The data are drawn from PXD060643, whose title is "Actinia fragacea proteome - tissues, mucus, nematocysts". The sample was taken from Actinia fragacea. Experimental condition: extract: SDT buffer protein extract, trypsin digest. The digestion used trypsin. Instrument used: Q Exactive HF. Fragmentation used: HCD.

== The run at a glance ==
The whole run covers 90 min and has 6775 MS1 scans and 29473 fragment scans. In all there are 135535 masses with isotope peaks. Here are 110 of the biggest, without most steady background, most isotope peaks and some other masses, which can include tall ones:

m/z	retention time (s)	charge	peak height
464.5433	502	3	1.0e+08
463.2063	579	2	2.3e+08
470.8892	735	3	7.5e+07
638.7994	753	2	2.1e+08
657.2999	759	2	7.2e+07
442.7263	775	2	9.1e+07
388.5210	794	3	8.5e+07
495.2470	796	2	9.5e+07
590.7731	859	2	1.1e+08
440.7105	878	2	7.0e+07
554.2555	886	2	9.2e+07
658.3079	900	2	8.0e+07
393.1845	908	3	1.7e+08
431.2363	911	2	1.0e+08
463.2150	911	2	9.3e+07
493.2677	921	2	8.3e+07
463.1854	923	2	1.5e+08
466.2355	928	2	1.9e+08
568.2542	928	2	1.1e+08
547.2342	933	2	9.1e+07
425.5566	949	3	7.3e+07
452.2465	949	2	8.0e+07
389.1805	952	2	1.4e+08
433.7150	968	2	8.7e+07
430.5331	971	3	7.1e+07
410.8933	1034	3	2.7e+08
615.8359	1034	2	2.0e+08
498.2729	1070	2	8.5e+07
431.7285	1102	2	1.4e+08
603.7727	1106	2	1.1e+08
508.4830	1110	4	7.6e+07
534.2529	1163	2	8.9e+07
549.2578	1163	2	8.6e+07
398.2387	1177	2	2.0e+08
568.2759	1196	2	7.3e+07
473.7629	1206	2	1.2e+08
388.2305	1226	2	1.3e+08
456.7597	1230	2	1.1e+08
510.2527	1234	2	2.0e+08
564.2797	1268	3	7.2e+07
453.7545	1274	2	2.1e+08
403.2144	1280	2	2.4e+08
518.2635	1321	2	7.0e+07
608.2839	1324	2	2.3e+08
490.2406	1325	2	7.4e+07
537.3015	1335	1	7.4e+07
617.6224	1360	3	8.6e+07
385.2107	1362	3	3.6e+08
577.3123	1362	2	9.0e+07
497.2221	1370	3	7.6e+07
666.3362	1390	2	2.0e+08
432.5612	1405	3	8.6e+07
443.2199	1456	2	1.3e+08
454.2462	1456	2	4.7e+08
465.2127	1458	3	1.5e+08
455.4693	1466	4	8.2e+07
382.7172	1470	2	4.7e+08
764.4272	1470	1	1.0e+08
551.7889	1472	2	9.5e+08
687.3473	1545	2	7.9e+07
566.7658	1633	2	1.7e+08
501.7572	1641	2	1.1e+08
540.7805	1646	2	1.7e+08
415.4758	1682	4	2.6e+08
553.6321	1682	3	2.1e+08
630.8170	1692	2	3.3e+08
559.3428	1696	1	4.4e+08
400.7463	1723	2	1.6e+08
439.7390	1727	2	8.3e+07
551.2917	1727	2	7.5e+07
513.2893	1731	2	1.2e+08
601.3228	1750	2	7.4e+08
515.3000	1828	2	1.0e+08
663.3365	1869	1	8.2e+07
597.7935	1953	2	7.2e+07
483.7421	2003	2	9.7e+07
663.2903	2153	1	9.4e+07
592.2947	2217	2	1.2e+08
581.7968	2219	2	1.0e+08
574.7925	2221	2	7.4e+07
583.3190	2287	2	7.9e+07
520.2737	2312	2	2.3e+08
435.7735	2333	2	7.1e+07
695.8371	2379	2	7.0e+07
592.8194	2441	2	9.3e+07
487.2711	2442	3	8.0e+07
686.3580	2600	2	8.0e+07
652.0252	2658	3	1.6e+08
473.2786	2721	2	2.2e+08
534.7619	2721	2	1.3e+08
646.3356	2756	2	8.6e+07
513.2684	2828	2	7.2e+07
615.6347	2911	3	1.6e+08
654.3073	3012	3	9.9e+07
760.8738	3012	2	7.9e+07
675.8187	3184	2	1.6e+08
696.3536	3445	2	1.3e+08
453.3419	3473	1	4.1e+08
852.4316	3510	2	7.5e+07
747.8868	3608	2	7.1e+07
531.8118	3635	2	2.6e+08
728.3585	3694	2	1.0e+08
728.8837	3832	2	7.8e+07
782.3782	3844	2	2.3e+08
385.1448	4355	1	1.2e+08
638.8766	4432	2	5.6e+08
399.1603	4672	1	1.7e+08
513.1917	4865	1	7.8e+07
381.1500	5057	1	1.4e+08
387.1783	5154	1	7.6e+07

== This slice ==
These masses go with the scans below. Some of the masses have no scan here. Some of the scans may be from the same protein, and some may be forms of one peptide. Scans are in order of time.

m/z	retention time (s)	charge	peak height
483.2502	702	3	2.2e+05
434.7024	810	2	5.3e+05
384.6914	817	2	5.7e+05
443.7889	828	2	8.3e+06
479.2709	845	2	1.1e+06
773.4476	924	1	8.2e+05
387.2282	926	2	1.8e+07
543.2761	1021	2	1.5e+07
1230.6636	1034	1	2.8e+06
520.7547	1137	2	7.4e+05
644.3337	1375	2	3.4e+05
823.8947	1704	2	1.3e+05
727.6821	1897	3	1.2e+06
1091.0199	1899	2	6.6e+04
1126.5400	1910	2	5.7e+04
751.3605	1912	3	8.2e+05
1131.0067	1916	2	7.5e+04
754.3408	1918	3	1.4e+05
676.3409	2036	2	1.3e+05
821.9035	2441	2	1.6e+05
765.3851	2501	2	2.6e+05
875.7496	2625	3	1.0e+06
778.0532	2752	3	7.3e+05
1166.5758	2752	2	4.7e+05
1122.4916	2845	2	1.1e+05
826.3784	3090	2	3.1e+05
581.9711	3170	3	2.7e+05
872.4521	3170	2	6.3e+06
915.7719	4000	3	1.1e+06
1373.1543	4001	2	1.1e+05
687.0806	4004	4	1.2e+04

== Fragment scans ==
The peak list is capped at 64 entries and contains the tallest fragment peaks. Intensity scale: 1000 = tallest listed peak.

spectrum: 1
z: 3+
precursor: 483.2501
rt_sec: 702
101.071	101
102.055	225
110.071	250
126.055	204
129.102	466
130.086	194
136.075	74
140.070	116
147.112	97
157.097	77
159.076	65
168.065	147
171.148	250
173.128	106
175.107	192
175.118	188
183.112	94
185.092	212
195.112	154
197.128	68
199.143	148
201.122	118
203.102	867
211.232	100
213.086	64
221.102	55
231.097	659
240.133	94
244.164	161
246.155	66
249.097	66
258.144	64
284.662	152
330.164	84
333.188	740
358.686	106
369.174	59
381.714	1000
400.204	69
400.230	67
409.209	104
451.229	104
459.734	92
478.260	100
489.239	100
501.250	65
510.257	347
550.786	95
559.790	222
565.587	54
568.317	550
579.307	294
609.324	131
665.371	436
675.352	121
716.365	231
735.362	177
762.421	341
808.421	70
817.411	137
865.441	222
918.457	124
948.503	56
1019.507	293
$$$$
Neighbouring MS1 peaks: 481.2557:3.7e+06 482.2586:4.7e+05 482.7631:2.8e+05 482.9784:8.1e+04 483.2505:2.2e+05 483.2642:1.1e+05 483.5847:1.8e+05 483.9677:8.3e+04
Explained peaks: y1 175.118; y4 478.260; y5 579.307; y6 716.365; y6^2 358.686; y7 817.411; y7^2 409.209; y8 918.457; y8^2 459.734; y9 1019.507; y9^2 510.257; y10^2 559.790; y11^2 609.324; b2 231.097; b3 330.164; y7-H2O^2 400.204; y9-H2O^2 501.250; y10-H2O^2 550.786; b2-H2O 213.086; a2 203.102; imm(E) 102.055; imm(H) 110.071
Rank 1: TEVVTTTHTTTTR
Posterior probability: 0.99

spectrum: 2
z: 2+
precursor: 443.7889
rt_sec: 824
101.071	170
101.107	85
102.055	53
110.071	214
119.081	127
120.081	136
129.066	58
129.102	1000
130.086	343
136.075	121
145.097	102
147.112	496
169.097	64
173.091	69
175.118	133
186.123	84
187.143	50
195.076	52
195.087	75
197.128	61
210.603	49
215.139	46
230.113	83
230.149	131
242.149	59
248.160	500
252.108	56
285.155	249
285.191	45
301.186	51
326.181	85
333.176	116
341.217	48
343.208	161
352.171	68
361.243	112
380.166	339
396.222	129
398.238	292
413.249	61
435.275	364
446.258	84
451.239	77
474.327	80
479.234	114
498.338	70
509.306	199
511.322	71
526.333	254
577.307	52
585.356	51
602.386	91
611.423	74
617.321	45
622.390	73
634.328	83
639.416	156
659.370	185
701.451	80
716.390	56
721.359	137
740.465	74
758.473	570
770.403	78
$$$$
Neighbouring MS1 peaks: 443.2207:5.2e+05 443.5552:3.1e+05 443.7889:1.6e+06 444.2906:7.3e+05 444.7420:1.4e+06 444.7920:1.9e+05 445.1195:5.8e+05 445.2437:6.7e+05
Explained peaks: y1 147.112; y2 248.160; y3 361.243; y4 474.327; y5 602.386; y6 701.451; y7 758.473; b2 186.123; b3 285.191; b4 413.249; b5 526.333; b6 639.416; b7 740.465; y1-H2O 129.102; y1-NH3 130.086; y2-H2O 230.149; y5-NH3 585.356; b2-NH3 169.097; b4-NH3 396.222; b5-NH3 509.306; b6-NH3 622.390; a1 101.107; a5 498.338; a6 611.423; parent-NH3^2 435.275; internal-IT-CO 187.143; internal-IT-H2O 197.128; internal-IT 215.139; internal-QL 242.149; internal-GVQ 285.155; internal-VQL 341.217; internal-GVQL 398.238; imm(Q) 101.071
Rank 1: KGVQLITK
Posterior probability: 0.99

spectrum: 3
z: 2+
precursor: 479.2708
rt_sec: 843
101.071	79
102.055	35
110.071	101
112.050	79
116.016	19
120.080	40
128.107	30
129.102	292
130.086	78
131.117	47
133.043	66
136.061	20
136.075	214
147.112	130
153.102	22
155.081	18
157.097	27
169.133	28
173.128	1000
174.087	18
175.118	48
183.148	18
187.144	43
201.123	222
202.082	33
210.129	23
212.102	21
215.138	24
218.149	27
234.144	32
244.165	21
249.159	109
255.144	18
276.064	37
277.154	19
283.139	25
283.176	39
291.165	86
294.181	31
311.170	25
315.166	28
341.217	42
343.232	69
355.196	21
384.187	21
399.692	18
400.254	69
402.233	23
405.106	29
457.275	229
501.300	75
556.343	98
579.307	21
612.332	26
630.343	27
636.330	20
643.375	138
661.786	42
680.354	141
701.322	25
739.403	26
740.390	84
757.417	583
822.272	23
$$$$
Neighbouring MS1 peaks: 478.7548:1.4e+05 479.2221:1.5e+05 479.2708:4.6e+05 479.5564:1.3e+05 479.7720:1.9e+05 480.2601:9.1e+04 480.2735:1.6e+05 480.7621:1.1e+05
Explained peaks: y1 147.112; y3 343.232; y4 400.254; y5 457.275; y6 556.343; y7 643.375; y8 757.417; b2 201.123; b3 315.166; y1-H2O 129.102; y1-NH3 130.086; y8-H2O 739.403; y8-NH3 740.390; b4-H2O 384.187; a2 173.128; internal-GP 155.081; internal-VG 157.097; internal-NS-CO 174.087; internal-NS 202.082; internal-GGP 212.102; internal-VGGP 311.170
Rank 1: TVNSVGGPVK
Posterior probability: 0.99

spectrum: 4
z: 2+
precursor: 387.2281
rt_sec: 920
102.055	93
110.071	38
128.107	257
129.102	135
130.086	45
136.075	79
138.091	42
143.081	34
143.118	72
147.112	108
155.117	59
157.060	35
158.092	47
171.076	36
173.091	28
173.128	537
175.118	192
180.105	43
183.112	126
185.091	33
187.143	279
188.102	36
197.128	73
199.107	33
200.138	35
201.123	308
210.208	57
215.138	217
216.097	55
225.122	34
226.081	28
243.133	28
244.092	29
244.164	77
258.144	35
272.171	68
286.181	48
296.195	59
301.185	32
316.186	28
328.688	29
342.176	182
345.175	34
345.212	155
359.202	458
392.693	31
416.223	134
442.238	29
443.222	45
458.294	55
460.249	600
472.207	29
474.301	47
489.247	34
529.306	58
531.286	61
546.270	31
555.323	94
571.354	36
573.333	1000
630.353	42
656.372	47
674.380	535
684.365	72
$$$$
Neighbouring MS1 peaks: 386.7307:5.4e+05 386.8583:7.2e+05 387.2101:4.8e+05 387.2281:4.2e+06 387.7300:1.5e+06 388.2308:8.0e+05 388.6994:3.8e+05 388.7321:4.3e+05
Explained peaks: y1 175.118; y3 359.202; y4 460.249; y5 573.333; y6 674.380; b2 201.123; y1-NH3 158.092; y3-NH3 342.176; y4-H2O 442.238; y4-NH3 443.222; y5-H2O 555.323; y6-H2O 656.372; y6-H2O^2 328.688; b2-H2O 183.112; b3-H2O 296.195; a2 173.128; internal-PS 185.091; internal-TI-CO 187.143; internal-TI-H2O 197.128; internal-TP 199.107; internal-TI 215.138; internal-TIT 316.186
Rank 1: VTITPSR
Posterior probability: 0.99

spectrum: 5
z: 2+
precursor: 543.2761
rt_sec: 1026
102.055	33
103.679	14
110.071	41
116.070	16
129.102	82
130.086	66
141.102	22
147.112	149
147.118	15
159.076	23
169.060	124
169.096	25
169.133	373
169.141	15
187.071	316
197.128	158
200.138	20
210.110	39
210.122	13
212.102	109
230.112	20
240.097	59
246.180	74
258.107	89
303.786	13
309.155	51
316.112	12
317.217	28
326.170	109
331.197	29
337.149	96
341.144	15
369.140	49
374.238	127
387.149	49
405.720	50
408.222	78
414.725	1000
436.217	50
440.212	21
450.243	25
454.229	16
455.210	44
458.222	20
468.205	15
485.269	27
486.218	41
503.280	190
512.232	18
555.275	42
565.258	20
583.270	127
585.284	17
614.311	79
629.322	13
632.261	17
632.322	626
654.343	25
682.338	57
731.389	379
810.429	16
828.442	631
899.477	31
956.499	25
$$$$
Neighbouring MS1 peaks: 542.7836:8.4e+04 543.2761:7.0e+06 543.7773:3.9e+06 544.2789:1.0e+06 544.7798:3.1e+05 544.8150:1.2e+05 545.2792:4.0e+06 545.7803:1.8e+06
Explained peaks: none made
Rank 1: not identified

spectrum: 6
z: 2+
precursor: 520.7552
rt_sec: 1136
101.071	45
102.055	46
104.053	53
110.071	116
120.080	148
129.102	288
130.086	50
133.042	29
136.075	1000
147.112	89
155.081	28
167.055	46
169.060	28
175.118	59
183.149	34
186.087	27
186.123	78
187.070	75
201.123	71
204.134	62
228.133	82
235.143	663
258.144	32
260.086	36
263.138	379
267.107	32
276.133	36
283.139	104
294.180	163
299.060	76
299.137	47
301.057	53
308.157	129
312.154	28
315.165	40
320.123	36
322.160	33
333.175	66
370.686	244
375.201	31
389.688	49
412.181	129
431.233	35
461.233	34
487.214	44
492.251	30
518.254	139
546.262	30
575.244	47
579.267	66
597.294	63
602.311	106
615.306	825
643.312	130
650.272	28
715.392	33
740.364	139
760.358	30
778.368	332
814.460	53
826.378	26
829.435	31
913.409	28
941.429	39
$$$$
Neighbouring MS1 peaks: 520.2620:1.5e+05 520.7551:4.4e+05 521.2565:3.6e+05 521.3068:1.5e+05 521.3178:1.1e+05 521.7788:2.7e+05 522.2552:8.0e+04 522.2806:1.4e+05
Explained peaks: y1 147.112; y2 204.134; y3 333.175; y4 461.233; y5 518.254; y6 615.306; y6^2 308.157; y7 778.368; y7^2 389.688; y8 941.429; b2 263.138; y1-H2O 129.102; y1-NH3 130.086; y2-H2O 186.123; y3-H2O 315.165; y6-H2O 597.294; y7-H2O 760.358; a2 235.143; internal-PG 155.081; internal-EG-H2O 169.060; internal-GQ 186.087; internal-EG 187.070; internal-PGQ 283.139; internal-PGQE 412.181; imm(Q) 101.071; imm(E) 102.055; imm(Y) 136.075
Rank 1: VYYPGQEGK
Posterior probability: 0.99

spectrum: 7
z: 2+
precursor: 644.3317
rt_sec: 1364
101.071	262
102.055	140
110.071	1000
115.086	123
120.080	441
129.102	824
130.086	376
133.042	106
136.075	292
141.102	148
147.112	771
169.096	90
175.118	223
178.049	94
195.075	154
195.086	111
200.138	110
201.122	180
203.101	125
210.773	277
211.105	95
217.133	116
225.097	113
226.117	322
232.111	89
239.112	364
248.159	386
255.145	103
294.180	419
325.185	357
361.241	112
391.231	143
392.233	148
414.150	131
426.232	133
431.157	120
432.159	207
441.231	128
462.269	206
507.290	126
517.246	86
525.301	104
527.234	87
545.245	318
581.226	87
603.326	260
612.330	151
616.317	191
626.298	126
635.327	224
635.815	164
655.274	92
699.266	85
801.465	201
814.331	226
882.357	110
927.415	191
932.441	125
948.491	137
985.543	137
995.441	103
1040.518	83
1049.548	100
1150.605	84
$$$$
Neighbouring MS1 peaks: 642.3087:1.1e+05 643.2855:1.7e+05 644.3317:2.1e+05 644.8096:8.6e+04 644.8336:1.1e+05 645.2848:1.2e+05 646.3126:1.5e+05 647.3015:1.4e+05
Explained peaks: y1 147.112; y2 248.159; y3 361.241; y7 801.465; y8 948.491; y9 1049.548; y10 1150.605; b2 239.112; b7 814.331; b8 927.415; b9 1040.518; y1-H2O 129.102; y1-NH3 130.086; y7-H2O^2 392.233; y9-CH4SO 985.543; parent-CH4SO^2 612.330; parent-H2O^2 635.327; parent-NH3^2 635.815; internal-PTEI 441.231; imm(E) 102.055; imm(H) 110.071
Rank 1: HTTM[Oxidation]PTEIITK
Posterior probability: 0.99

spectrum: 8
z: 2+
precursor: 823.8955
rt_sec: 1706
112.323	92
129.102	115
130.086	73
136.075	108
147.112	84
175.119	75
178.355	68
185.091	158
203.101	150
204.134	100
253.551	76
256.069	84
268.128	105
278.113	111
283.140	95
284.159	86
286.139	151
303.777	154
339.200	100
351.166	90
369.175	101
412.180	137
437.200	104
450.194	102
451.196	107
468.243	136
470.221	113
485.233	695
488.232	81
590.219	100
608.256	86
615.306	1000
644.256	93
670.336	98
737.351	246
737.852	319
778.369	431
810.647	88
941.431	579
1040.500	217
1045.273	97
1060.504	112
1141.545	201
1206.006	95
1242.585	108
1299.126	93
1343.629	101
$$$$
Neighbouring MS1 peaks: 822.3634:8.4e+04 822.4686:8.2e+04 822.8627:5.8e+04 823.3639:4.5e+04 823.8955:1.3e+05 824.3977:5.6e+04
Compared with scan 6, this peptide measures about 606.28 Da heavier. Shared peaks include that scan's y1, y2, y6, y7 and y8.
Explained peaks: y1 147.112; y2 204.134; y6 615.306; y7 778.369; y8 941.431; y9 1040.500; y10 1141.545; y11 1242.585; y12 1343.629; b2 203.101; y1-H2O 129.102; y1-NH3 130.086; b2-H2O 185.091; b3-H2O 286.139; b5-H2O 488.232; internal-PGQ 283.140; internal-PGQE 412.180; imm(Y) 136.075
Rank 1: TTTTTTVYYPGQEGK
Posterior probability: 0.99

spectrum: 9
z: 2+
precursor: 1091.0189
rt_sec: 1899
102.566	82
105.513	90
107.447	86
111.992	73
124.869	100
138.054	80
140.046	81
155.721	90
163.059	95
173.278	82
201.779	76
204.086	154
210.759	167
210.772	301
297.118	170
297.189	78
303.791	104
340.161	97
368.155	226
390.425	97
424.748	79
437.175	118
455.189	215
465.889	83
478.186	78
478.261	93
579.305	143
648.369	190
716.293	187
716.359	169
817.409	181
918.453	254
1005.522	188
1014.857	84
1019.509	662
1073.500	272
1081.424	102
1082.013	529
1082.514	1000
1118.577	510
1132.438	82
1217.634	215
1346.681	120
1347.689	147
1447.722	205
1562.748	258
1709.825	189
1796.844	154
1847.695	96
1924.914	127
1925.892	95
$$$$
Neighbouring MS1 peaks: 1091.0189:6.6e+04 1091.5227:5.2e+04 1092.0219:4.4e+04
Relative to scan 1, the neutral mass is about 733.29 Da heavier. The peaks in common include scan 1's y4, y5, y6, y7, y8 and y9.
Explained peaks: y4 478.261; y5 579.305; y6 716.359; y7 817.409; y8 918.453; y9 1019.509; y10 1118.577; y11 1217.634; y12 1346.681; y13 1447.722; y14 1562.748; y15 1709.825; y16 1796.844; y18 1924.914; b3-NH3 297.118; b4-NH3 368.155; b5-NH3 455.189; b7-H2O 716.293; parent-H2O^2 1082.013; parent-NH3^2 1082.514; internal-TTH 340.161; y12 iso1 1347.689
Rank 1: QQGASFDTEVVTTTHTTTTR
Posterior probability: 0.99

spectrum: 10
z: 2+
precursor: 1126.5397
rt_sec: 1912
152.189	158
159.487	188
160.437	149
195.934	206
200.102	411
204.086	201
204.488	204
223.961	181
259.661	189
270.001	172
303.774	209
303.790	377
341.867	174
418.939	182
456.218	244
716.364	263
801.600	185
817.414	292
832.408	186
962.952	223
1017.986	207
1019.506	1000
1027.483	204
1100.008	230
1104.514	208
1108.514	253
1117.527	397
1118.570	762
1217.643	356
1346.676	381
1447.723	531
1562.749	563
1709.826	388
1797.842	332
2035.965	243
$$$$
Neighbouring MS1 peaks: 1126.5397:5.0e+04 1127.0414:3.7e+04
Relative to scan 9, the neutral mass is about 71.04 Da heavier. The peaks in common include that scan's y7, y9, y10, y11, y12, y13, y14 and y15.
Explained peaks: y6 716.364; y7 817.414; y9 1019.506; y10 1118.570; y11 1217.643; y12 1346.676; y13 1447.723; y14 1562.749; y15 1709.826; y18^2 962.952; b2 200.102; b5 456.218; y19-NH3 2035.965; y19-H2O^2 1017.986; parent-H2O^2 1117.527
Rank 1: AQQGASFDTEVVTTTHTTTTR
Posterior probability: 0.99

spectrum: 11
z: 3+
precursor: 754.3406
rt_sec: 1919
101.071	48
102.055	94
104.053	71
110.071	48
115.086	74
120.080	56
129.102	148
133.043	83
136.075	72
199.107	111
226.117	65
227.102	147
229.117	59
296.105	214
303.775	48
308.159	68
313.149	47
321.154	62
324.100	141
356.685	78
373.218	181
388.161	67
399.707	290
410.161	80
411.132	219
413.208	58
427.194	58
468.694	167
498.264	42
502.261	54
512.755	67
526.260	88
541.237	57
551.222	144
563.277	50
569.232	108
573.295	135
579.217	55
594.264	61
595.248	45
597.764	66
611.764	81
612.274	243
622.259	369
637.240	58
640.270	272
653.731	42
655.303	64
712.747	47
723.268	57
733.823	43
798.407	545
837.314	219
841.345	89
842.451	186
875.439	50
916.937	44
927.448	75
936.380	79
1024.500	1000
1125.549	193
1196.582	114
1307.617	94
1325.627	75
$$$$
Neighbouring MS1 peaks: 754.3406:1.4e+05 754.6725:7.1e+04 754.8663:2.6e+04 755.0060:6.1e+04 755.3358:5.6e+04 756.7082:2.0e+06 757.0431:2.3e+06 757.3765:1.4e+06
Explained peaks: y3 373.218; y4 502.261; y5 573.295; y7 798.407; y7^2 399.707; y8 927.448; y9 1024.500; y9^2 512.755; y10 1125.549; y10^2 563.277; y11 1196.582; y12 1325.627; b2 324.100; b3 411.132; b5 579.217; b7 723.268; b8 837.314; b9 936.380; y12-H2O 1307.617; y18-H2O^2 916.937; a1 133.043; a2 296.105; a5 551.222; internal-TP 199.107; internal-PQ 226.117; internal-PE 227.102; internal-VE 229.117; internal-SPAG 313.149; internal-PAGSN 427.194; internal-PAGSNV 526.260; imm(Q) 101.071; imm(E) 102.055; imm(Y) 136.075
Rank 1: C[Carbamidomethyl]YSPAGSNVEATPEPQAEPTR
Posterior probability: 0.99

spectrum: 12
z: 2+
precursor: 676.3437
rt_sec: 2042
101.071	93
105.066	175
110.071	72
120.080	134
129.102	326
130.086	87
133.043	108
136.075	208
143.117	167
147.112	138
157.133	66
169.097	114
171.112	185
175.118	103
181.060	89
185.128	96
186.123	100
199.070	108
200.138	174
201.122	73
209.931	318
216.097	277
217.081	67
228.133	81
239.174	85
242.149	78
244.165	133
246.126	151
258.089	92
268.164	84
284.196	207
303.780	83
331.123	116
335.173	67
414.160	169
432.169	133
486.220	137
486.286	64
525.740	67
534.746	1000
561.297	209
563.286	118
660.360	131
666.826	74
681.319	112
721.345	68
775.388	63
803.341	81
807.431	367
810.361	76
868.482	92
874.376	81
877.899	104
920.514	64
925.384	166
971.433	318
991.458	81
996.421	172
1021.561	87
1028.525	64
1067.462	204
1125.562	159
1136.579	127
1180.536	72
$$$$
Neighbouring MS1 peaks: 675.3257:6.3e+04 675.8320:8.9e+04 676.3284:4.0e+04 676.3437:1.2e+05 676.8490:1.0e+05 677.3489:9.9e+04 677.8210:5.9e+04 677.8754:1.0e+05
Explained peaks: y1 147.112; y5 561.297; y6 660.360; y7 807.431; y8 920.514; y9 1021.561; y10 1136.579; b2 216.097; b3 331.123; b4 432.169; y1-H2O 129.102; y1-NH3 130.086; b2-NH3 199.070; b4-H2O 414.160; imm(Q) 101.071; imm(F) 120.080
Rank 1: SQDTIFVSNVNK
Posterior probability: 0.99

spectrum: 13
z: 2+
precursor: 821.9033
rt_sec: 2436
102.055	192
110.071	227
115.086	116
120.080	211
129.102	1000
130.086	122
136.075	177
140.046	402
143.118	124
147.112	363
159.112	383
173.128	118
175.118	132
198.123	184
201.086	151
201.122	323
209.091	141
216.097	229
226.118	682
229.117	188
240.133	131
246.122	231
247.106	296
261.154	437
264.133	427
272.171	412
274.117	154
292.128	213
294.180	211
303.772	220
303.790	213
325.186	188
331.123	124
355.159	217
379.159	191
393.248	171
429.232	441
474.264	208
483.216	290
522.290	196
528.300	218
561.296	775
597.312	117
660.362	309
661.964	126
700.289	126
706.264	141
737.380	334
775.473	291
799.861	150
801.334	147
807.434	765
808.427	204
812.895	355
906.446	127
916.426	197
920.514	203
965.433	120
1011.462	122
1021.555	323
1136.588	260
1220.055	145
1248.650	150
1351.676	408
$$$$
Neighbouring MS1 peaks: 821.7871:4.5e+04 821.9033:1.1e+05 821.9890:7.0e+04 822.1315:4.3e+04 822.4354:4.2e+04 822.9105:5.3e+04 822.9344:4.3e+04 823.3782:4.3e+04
Relative to scan 12, this peptide measures about 291.12 Da heavier. Shared peaks include that scan's y1, y5, y6, y7, y8, y9 and y10.
Explained peaks: y1 147.112; y2 261.154; y4 474.264; y5 561.296; y6 660.362; y7 807.434; y8 920.514; y9 1021.555; y10 1136.588; y12 1351.676; b2 292.128; b3 379.159; y1-H2O 129.102; y1-NH3 130.086; b2-H2O 274.117; b6-NH3 706.264; b8-H2O 965.433; a2 264.133; parent-H2O^2 812.895; internal-SQD 331.123; imm(F) 120.080; imm(Y) 136.075
Rank 1: QYSQDTIFVSNVNK
Posterior probability: 0.99

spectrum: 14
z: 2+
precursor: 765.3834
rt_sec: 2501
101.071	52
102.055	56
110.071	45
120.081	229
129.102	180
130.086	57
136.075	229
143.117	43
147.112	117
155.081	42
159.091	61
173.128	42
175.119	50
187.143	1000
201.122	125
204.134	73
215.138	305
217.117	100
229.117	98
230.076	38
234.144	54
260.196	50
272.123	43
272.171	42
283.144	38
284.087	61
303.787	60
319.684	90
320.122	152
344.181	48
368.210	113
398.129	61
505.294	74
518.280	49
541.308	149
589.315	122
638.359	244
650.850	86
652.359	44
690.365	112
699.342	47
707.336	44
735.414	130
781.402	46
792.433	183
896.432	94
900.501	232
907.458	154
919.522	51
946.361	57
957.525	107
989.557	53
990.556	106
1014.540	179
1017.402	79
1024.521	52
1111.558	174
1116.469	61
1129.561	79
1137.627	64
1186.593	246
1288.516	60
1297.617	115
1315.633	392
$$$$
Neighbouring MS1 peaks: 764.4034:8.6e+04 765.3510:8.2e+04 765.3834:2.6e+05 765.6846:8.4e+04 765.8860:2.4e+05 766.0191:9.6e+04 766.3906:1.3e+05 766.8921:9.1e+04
Explained peaks: y1 147.112; y2 260.196; y4 518.280; y5 589.315; y6 690.365; y8 900.501; y9 957.525; y10 1014.540; y11 1129.561; y12 1186.593; y13 1315.633; b2 215.138; b3 344.181; y1-H2O 129.102; y1-NH3 130.086; y11-H2O 1111.558; y13-H2O 1297.617; a2 187.143; internal-GP 155.081; internal-GDG 230.076; imm(E) 102.055
Rank 1: TIEGDGGPLTAEELK
Posterior probability: 0.99

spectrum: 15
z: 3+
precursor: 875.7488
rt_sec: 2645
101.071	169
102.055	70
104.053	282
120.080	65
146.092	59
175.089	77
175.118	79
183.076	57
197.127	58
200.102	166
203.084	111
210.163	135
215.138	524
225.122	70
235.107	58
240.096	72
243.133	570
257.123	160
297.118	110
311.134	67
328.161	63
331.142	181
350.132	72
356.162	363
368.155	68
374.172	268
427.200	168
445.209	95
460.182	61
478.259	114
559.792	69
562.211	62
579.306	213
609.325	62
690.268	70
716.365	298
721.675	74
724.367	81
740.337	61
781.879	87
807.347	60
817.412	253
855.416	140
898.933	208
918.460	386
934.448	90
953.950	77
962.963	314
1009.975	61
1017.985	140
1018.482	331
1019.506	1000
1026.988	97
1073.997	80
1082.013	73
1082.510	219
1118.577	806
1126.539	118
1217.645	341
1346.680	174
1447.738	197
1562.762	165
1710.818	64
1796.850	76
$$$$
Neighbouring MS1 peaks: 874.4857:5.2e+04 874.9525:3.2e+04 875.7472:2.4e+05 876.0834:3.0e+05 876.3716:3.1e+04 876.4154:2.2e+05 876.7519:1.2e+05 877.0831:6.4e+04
Against scan 10, this peptide measures about 373.16 Da heavier. Shared peaks include scan 10's y7, y9, y10, y11, y12, y13, y14 and y18^2.
Explained peaks: y1 175.118; y4 478.259; y5 579.306; y6 716.365; y7 817.412; y8 918.460; y9 1019.506; y10 1118.577; y10^2 559.792; y11 1217.645; y11^2 609.325; y12 1346.680; y13 1447.738; y13^2 724.367; y14 1562.762; y14^2 781.879; y15^2 855.416; y16 1796.850; y16^2 898.933; y17^2 934.448; y18^2 962.963; y19^2 1026.988; y21^2 1126.539; b2 243.133; b3 374.172; b4 445.209; y18-H2O^2 953.950; y19-H2O^2 1017.985; y19-NH3^2 1018.482; y20-H2O^2 1082.013; y20-NH3^2 1082.510; b2-H2O 225.122; b3-H2O 356.162; b4-H2O 427.200; b7-H2O 740.337; a1 102.055; a2 215.138; internal-MA-CO 175.089; internal-AQ 200.102; internal-MA 203.084; internal-SF 235.107; internal-QQ 257.123; internal-AQQ 328.161; internal-MAQ 331.142; internal-SFD 350.132; imm(Q) 101.071; imm(M) 104.053; imm(F) 120.080
Rank 1: EIMAQQGASFDTEVVTTTHTTTTR
Posterior probability: 0.99

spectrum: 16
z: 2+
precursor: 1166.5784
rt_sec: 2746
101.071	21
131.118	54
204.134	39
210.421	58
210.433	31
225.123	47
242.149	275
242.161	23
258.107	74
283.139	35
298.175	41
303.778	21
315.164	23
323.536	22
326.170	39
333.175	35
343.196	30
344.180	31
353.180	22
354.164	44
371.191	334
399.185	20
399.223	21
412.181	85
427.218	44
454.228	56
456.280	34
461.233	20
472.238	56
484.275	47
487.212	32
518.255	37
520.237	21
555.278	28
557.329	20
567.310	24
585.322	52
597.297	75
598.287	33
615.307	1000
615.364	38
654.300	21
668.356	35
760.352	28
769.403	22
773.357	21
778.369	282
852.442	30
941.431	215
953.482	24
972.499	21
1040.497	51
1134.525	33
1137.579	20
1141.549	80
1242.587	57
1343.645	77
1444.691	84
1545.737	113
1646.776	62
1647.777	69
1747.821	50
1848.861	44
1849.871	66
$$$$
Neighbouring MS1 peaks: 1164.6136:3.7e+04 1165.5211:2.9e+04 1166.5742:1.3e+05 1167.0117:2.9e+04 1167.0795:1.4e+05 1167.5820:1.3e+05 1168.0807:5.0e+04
Compared with scan 8, this peptide measures about 685.37 Da heavier. Recurring here: scan 8's y2, y6, y7, y8, y9, y10, y11 and y12.
Explained peaks: y2 204.134; y3 333.175; y4 461.233; y5 518.255; y6 615.307; y7 778.369; y8 941.431; y9 1040.497; y10 1141.549; y11 1242.587; y12 1343.645; y13 1444.691; y14 1545.737; y15 1646.776; y16 1747.821; y17 1848.861; b2 242.149; b3 371.191; b4 484.275; b5 585.322; y3-H2O 315.164; y6-H2O 597.297; y6-NH3 598.287; y7-H2O 760.352; b2-NH3 225.123; b3-H2O 353.180; b3-NH3 354.164; b5-H2O 567.310; b6-H2O 668.356; b7-H2O 769.403; a3 343.196; a4 456.280; a5 557.329; internal-QE 258.107; internal-PGQ 283.139; internal-EIT-H2O 326.170; internal-EIT 344.180; internal-PGQE 412.181; internal-QEIT 472.238; imm(Q) 101.071; y15 iso1 1647.777; y17 iso1 1849.871
Rank 1: LQEITTTTTTTTVYYPGQEGK
Posterior probability: 0.99

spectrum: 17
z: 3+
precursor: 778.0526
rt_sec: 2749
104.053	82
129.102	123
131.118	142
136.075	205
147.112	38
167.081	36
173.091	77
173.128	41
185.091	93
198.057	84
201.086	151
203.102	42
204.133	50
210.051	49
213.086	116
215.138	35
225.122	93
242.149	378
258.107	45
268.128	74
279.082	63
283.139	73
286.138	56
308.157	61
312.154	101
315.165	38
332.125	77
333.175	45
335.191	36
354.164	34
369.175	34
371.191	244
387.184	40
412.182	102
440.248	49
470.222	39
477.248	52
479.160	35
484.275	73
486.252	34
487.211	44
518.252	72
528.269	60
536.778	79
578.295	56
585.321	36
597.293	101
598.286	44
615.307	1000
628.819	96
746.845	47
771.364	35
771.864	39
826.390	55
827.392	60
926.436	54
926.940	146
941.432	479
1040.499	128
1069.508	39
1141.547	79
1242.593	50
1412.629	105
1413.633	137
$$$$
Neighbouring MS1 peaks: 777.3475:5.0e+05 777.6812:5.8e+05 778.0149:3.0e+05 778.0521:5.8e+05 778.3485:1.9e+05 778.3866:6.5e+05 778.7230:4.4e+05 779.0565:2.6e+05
Same neutral mass as scan 16, at another charge and at about the same time. Recurring here: scan 16's y2, y3, y5, y6, y8, y9, y10 and y11.
Explained peaks: y1 147.112; y2 204.133; y3 333.175; y5 518.252; y6 615.307; y6^2 308.157; y8 941.432; y9 1040.499; y10 1141.547; y11 1242.593; b2 242.149; b3 371.191; b4 484.275; b5 585.321; y1-H2O 129.102; y3-H2O 315.165; y6-H2O 597.293; y6-NH3 598.286; b2-NH3 225.122; b3-NH3 354.164; internal-TT-H2O 185.091; internal-TT 203.102; internal-IT 215.138; internal-QE 258.107; internal-PGQ 283.139; internal-PGQE 412.182; imm(Y) 136.075
Rank 1: LQEITTTTTTTTVYYPGQEGK
Posterior probability: 0.99

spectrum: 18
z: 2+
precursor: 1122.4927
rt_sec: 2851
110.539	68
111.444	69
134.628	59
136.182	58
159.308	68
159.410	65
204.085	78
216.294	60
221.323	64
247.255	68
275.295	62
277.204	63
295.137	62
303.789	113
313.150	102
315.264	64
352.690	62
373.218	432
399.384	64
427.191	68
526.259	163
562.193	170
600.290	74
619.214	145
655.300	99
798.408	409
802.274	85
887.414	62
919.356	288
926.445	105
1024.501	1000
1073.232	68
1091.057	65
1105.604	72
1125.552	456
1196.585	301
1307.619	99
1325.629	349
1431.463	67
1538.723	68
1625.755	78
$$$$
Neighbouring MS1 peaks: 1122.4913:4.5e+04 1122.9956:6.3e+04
Explained peaks: y3 373.218; y7 798.408; y9 1024.501; y10 1125.552; y11 1196.585; y12 1325.629; y14 1538.723; y15 1625.755; b5 562.193; b6 619.214; b9 919.356; y12-H2O 1307.619; b8-H2O 802.274; internal-SPAG 313.150; internal-PAGSN 427.191; internal-PAGSNV 526.259
Rank 1: C[Pyro-carbamidomethyl]YSPAGSNVEATPEPQAEPTR
Posterior probability: 0.35

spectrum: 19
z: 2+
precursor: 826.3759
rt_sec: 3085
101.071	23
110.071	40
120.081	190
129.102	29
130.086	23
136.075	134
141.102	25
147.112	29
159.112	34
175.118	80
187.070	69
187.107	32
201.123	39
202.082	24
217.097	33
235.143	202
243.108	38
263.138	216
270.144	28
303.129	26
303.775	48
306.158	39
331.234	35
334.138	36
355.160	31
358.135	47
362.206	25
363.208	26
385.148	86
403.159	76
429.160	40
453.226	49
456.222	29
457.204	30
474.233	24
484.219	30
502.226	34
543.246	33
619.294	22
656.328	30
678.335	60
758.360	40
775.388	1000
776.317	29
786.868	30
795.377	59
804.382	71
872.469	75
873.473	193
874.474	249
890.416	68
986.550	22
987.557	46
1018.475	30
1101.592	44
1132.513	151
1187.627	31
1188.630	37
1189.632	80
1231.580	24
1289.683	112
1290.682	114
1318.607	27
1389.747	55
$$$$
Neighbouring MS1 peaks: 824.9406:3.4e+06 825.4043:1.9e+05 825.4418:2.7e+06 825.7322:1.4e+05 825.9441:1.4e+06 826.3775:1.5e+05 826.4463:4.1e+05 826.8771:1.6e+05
Explained peaks: y1 175.118; y2 306.158; y3 453.226; y5 678.335; y6 775.388; y7 890.416; y8 1018.475; y9 1132.513; y10 1231.580; y11 1318.607; b2 187.070; b3 334.138; y6-NH3 758.360; b4-H2O 403.159; b5-H2O 502.226; internal-SV-CO 159.112; internal-SV 187.107; internal-NQ 243.108; internal-NQD 358.135; internal-VNQD 457.204; imm(Q) 101.071; imm(F) 120.081
Rank 1: EGFSVNQDPPQFMR
Posterior probability: 0.99

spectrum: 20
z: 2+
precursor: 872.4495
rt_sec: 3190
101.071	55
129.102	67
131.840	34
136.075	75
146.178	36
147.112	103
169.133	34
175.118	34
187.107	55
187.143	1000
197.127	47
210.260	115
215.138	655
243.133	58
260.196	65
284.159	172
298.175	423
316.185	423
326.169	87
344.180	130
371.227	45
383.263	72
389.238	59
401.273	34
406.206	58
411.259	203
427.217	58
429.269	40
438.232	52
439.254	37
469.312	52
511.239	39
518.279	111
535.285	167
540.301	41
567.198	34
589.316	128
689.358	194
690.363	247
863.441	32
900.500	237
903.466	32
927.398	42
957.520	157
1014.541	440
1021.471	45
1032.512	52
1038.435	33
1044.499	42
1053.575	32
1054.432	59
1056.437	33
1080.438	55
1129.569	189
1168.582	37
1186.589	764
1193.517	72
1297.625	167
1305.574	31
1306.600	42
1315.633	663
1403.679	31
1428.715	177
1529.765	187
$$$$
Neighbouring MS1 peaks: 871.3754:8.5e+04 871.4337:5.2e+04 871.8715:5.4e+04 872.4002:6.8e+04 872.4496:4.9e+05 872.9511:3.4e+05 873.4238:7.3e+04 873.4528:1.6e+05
Compared with scan 14, the neutral mass is about 214.13 Da heavier. Shared peaks include scan 14's y5, y6, y8, y9, y10, y11, y12 and y13.
Explained peaks: y1 147.112; y2 260.196; y3 389.238; y4 518.279; y5 589.316; y6 690.363; y8 900.500; y9 957.520; y10 1014.541; y11 1129.569; y12 1186.589; y13 1315.633; y14 1428.715; y15 1529.765; b2 215.138; b3 316.185; b4 429.269; y1-H2O 129.102; y3-H2O 371.227; y12-H2O 1168.582; y13-H2O 1297.625; b2-H2O 197.127; b3-H2O 298.175; b4-H2O 411.259; b5-H2O 540.301; a2 187.143; a4 401.273; parent-H2O^2 863.441; internal-IE 243.133; internal-TIE-H2O 326.169; internal-TIE 344.180
Rank 1: TITIEGDGGPLTAEELK
Posterior probability: 0.99

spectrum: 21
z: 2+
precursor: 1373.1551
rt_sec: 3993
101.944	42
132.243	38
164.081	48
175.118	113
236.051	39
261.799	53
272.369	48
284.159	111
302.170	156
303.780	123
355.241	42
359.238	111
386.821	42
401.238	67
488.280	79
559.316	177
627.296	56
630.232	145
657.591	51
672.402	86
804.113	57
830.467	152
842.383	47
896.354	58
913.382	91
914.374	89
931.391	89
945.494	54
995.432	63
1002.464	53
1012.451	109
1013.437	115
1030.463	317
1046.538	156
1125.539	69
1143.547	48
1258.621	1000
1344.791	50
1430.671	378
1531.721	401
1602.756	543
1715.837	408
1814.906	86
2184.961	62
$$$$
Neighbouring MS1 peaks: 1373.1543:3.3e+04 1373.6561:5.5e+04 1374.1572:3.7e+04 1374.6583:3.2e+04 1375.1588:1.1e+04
Explained peaks: y1 175.118; y3 359.238; y4 488.280; y5 559.316; y6 672.402; y8 830.467; y9 945.494; y10 1046.538; y12 1258.621; y14 1430.671; y15 1531.721; y16 1602.756; y17 1715.837; y18 1814.906; b3 302.170; b4 401.238; b9 931.391; b10 1030.463; b11 1143.547; b3-H2O 284.159; b6-H2O 627.296; b9-H2O 913.382; b9-NH3 914.374; b10-H2O 1012.451; b10-NH3 1013.437; b11-H2O 1125.539; a10 1002.464
Rank 1: TSLVDEDGNVIATGDPDTDSAIAEAIR
Posterior probability: 0.99

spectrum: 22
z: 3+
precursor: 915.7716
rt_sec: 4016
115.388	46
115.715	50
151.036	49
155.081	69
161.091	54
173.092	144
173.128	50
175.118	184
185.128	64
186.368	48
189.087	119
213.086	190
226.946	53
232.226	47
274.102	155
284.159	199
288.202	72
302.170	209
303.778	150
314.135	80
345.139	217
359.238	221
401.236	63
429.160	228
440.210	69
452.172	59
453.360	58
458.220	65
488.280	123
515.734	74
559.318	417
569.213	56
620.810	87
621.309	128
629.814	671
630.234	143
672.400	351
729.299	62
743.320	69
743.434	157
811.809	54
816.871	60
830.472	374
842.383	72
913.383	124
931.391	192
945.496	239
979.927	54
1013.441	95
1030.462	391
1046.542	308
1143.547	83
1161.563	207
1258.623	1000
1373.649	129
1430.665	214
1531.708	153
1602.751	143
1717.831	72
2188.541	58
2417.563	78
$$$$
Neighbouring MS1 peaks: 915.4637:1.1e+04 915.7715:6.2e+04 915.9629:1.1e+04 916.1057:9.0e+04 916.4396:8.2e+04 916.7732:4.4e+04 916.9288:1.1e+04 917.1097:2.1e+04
Same neutral mass as scan 21, in a different charge state and at about the same time. The peaks in common include scan 21's y6, y8, y9, y10, y12, y14, y15 and y16.
Explained peaks: y1 175.118; y2 288.202; y3 359.238; y4 488.280; y5 559.318; y6 672.400; y7 743.434; y8 830.472; y9 945.496; y10 1046.542; y11 1161.563; y12 1258.623; y12^2 629.814; y13 1373.649; y14 1430.665; y15 1531.708; y16 1602.751; b2 189.087; b3 302.170; b4 401.236; b9 931.391; b10 1030.462; b11 1143.547; y12-H2O^2 620.810; b3-H2O 284.159; b9-H2O 913.383; b10-NH3 1013.441; a2 161.091; internal-AT-H2O 155.081; internal-AT 173.092; internal-IA 185.128; internal-DP 213.086; internal-TGD 274.102; internal-PDT 314.135; internal-ATGD 345.139; internal-DPDT 429.160; y12-H2O^2 iso1 621.309
Rank 1: TSLVDEDGNVIATGDPDTDSAIAEAIR
Posterior probability: 0.99

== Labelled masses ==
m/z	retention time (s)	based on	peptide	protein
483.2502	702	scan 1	TEVVTTTHTTTTR	Band 4.1-like protein 1 (A0A6P8HGD4)
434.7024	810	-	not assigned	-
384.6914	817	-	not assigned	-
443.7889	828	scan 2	KGVQLITK	Band 4.1-like protein 1 (A0A6P8HGD4)
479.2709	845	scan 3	TVNSVGGPVK	Band 4.1-like protein 1 (A0A6P8HGD4)
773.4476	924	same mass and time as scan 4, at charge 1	VTITPSR	Band 4.1-like protein 1 (A0A6P8HGD4)
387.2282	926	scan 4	VTITPSR	Band 4.1-like protein 1 (A0A6P8HGD4)
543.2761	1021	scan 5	not assigned	-
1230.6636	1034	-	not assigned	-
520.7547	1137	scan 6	VYYPGQEGK	Band 4.1-like protein 1 (A0A6P8HGD4)
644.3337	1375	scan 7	HTTM[Oxidation]PTEIITK	Band 4.1-like protein 1 (A0A6P8HGD4)
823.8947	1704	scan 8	TTTTTTVYYPGQEGK	Band 4.1-like protein 1 (A0A6P8HGD4)
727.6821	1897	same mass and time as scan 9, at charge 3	QQGASFDTEVVTTTHTTTTR	Band 4.1-like protein 1 (A0A6P8HGD4)
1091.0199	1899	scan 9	QQGASFDTEVVTTTHTTTTR	Band 4.1-like protein 1 (A0A6P8HGD4)
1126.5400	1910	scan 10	AQQGASFDTEVVTTTHTTTTR	Band 4.1-like protein 1 (A0A6P8HGD4)
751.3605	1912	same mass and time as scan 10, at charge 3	AQQGASFDTEVVTTTHTTTTR	Band 4.1-like protein 1 (A0A6P8HGD4)
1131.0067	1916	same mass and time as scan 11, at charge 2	C[Carbamidomethyl]YSPAGSNVEATPEPQAEPTR	Band 4.1-like protein 1 (A0A6P8HGD4)
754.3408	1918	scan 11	C[Carbamidomethyl]YSPAGSNVEATPEPQAEPTR	Band 4.1-like protein 1 (A0A6P8HGD4)
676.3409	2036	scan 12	SQDTIFVSNVNK	RNA-binding protein FUS-like isoform X1 (A0A6P8H599)
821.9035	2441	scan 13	QYSQDTIFVSNVNK	RNA-binding protein FUS-like isoform X1 (A0A6P8H599)
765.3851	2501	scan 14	TIEGDGGPLTAEELK	Band 4.1-like protein 1 (A0A6P8HGD4)
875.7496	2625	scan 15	EIMAQQGASFDTEVVTTTHTTTTR	Band 4.1-like protein 1 (A0A6P8HGD4)
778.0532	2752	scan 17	LQEITTTTTTTTVYYPGQEGK	Band 4.1-like protein 1 (A0A6P8HGD4)
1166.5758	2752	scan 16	LQEITTTTTTTTVYYPGQEGK	Band 4.1-like protein 1 (A0A6P8HGD4)
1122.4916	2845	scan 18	C[Pyro-carbamidomethyl]YSPAGSNVEATPEPQAEPTR (only a guess)	Band 4.1-like protein 1 (A0A6P8HGD4), if the peptide is right
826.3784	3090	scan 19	EGFSVNQDPPQFMR	Band 4.1-like protein 1 (A0A6P8HGD4)
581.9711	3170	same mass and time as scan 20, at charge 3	TITIEGDGGPLTAEELK	Band 4.1-like protein 1 (A0A6P8HGD4)
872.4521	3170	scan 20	TITIEGDGGPLTAEELK	Band 4.1-like protein 1 (A0A6P8HGD4)
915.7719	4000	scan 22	TSLVDEDGNVIATGDPDTDSAIAEAIR	Band 4.1-like protein 1 (A0A6P8HGD4)
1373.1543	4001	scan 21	TSLVDEDGNVIATGDPDTDSAIAEAIR	Band 4.1-like protein 1 (A0A6P8HGD4)
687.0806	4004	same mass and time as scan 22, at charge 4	TSLVDEDGNVIATGDPDTDSAIAEAIR	Band 4.1-like protein 1 (A0A6P8HGD4)

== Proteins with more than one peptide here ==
- Scans 1, 2, 3, 4, 6, 7, 8, 9, 10, 11, 14, 15, 16, 17, 19, 20, 21 and 22: 16 peptides of Band 4.1-like protein 1 (LOC116288924, A0A6P8HGD4, Actinia tenebrosa). These scans cover residues 340-353, 432-452, 634-641, 647-667, 703-709, 728-737, 825-876 and 888-914 of its 938 residues. Scan 18 may belong here too.
- Scans 12 and 13: 2 peptides of RNA-binding protein FUS-like isoform X1 (LOC116288841, A0A6P8H599, Actinia tenebrosa). These scans cover residues 200-213 of its 425 residues.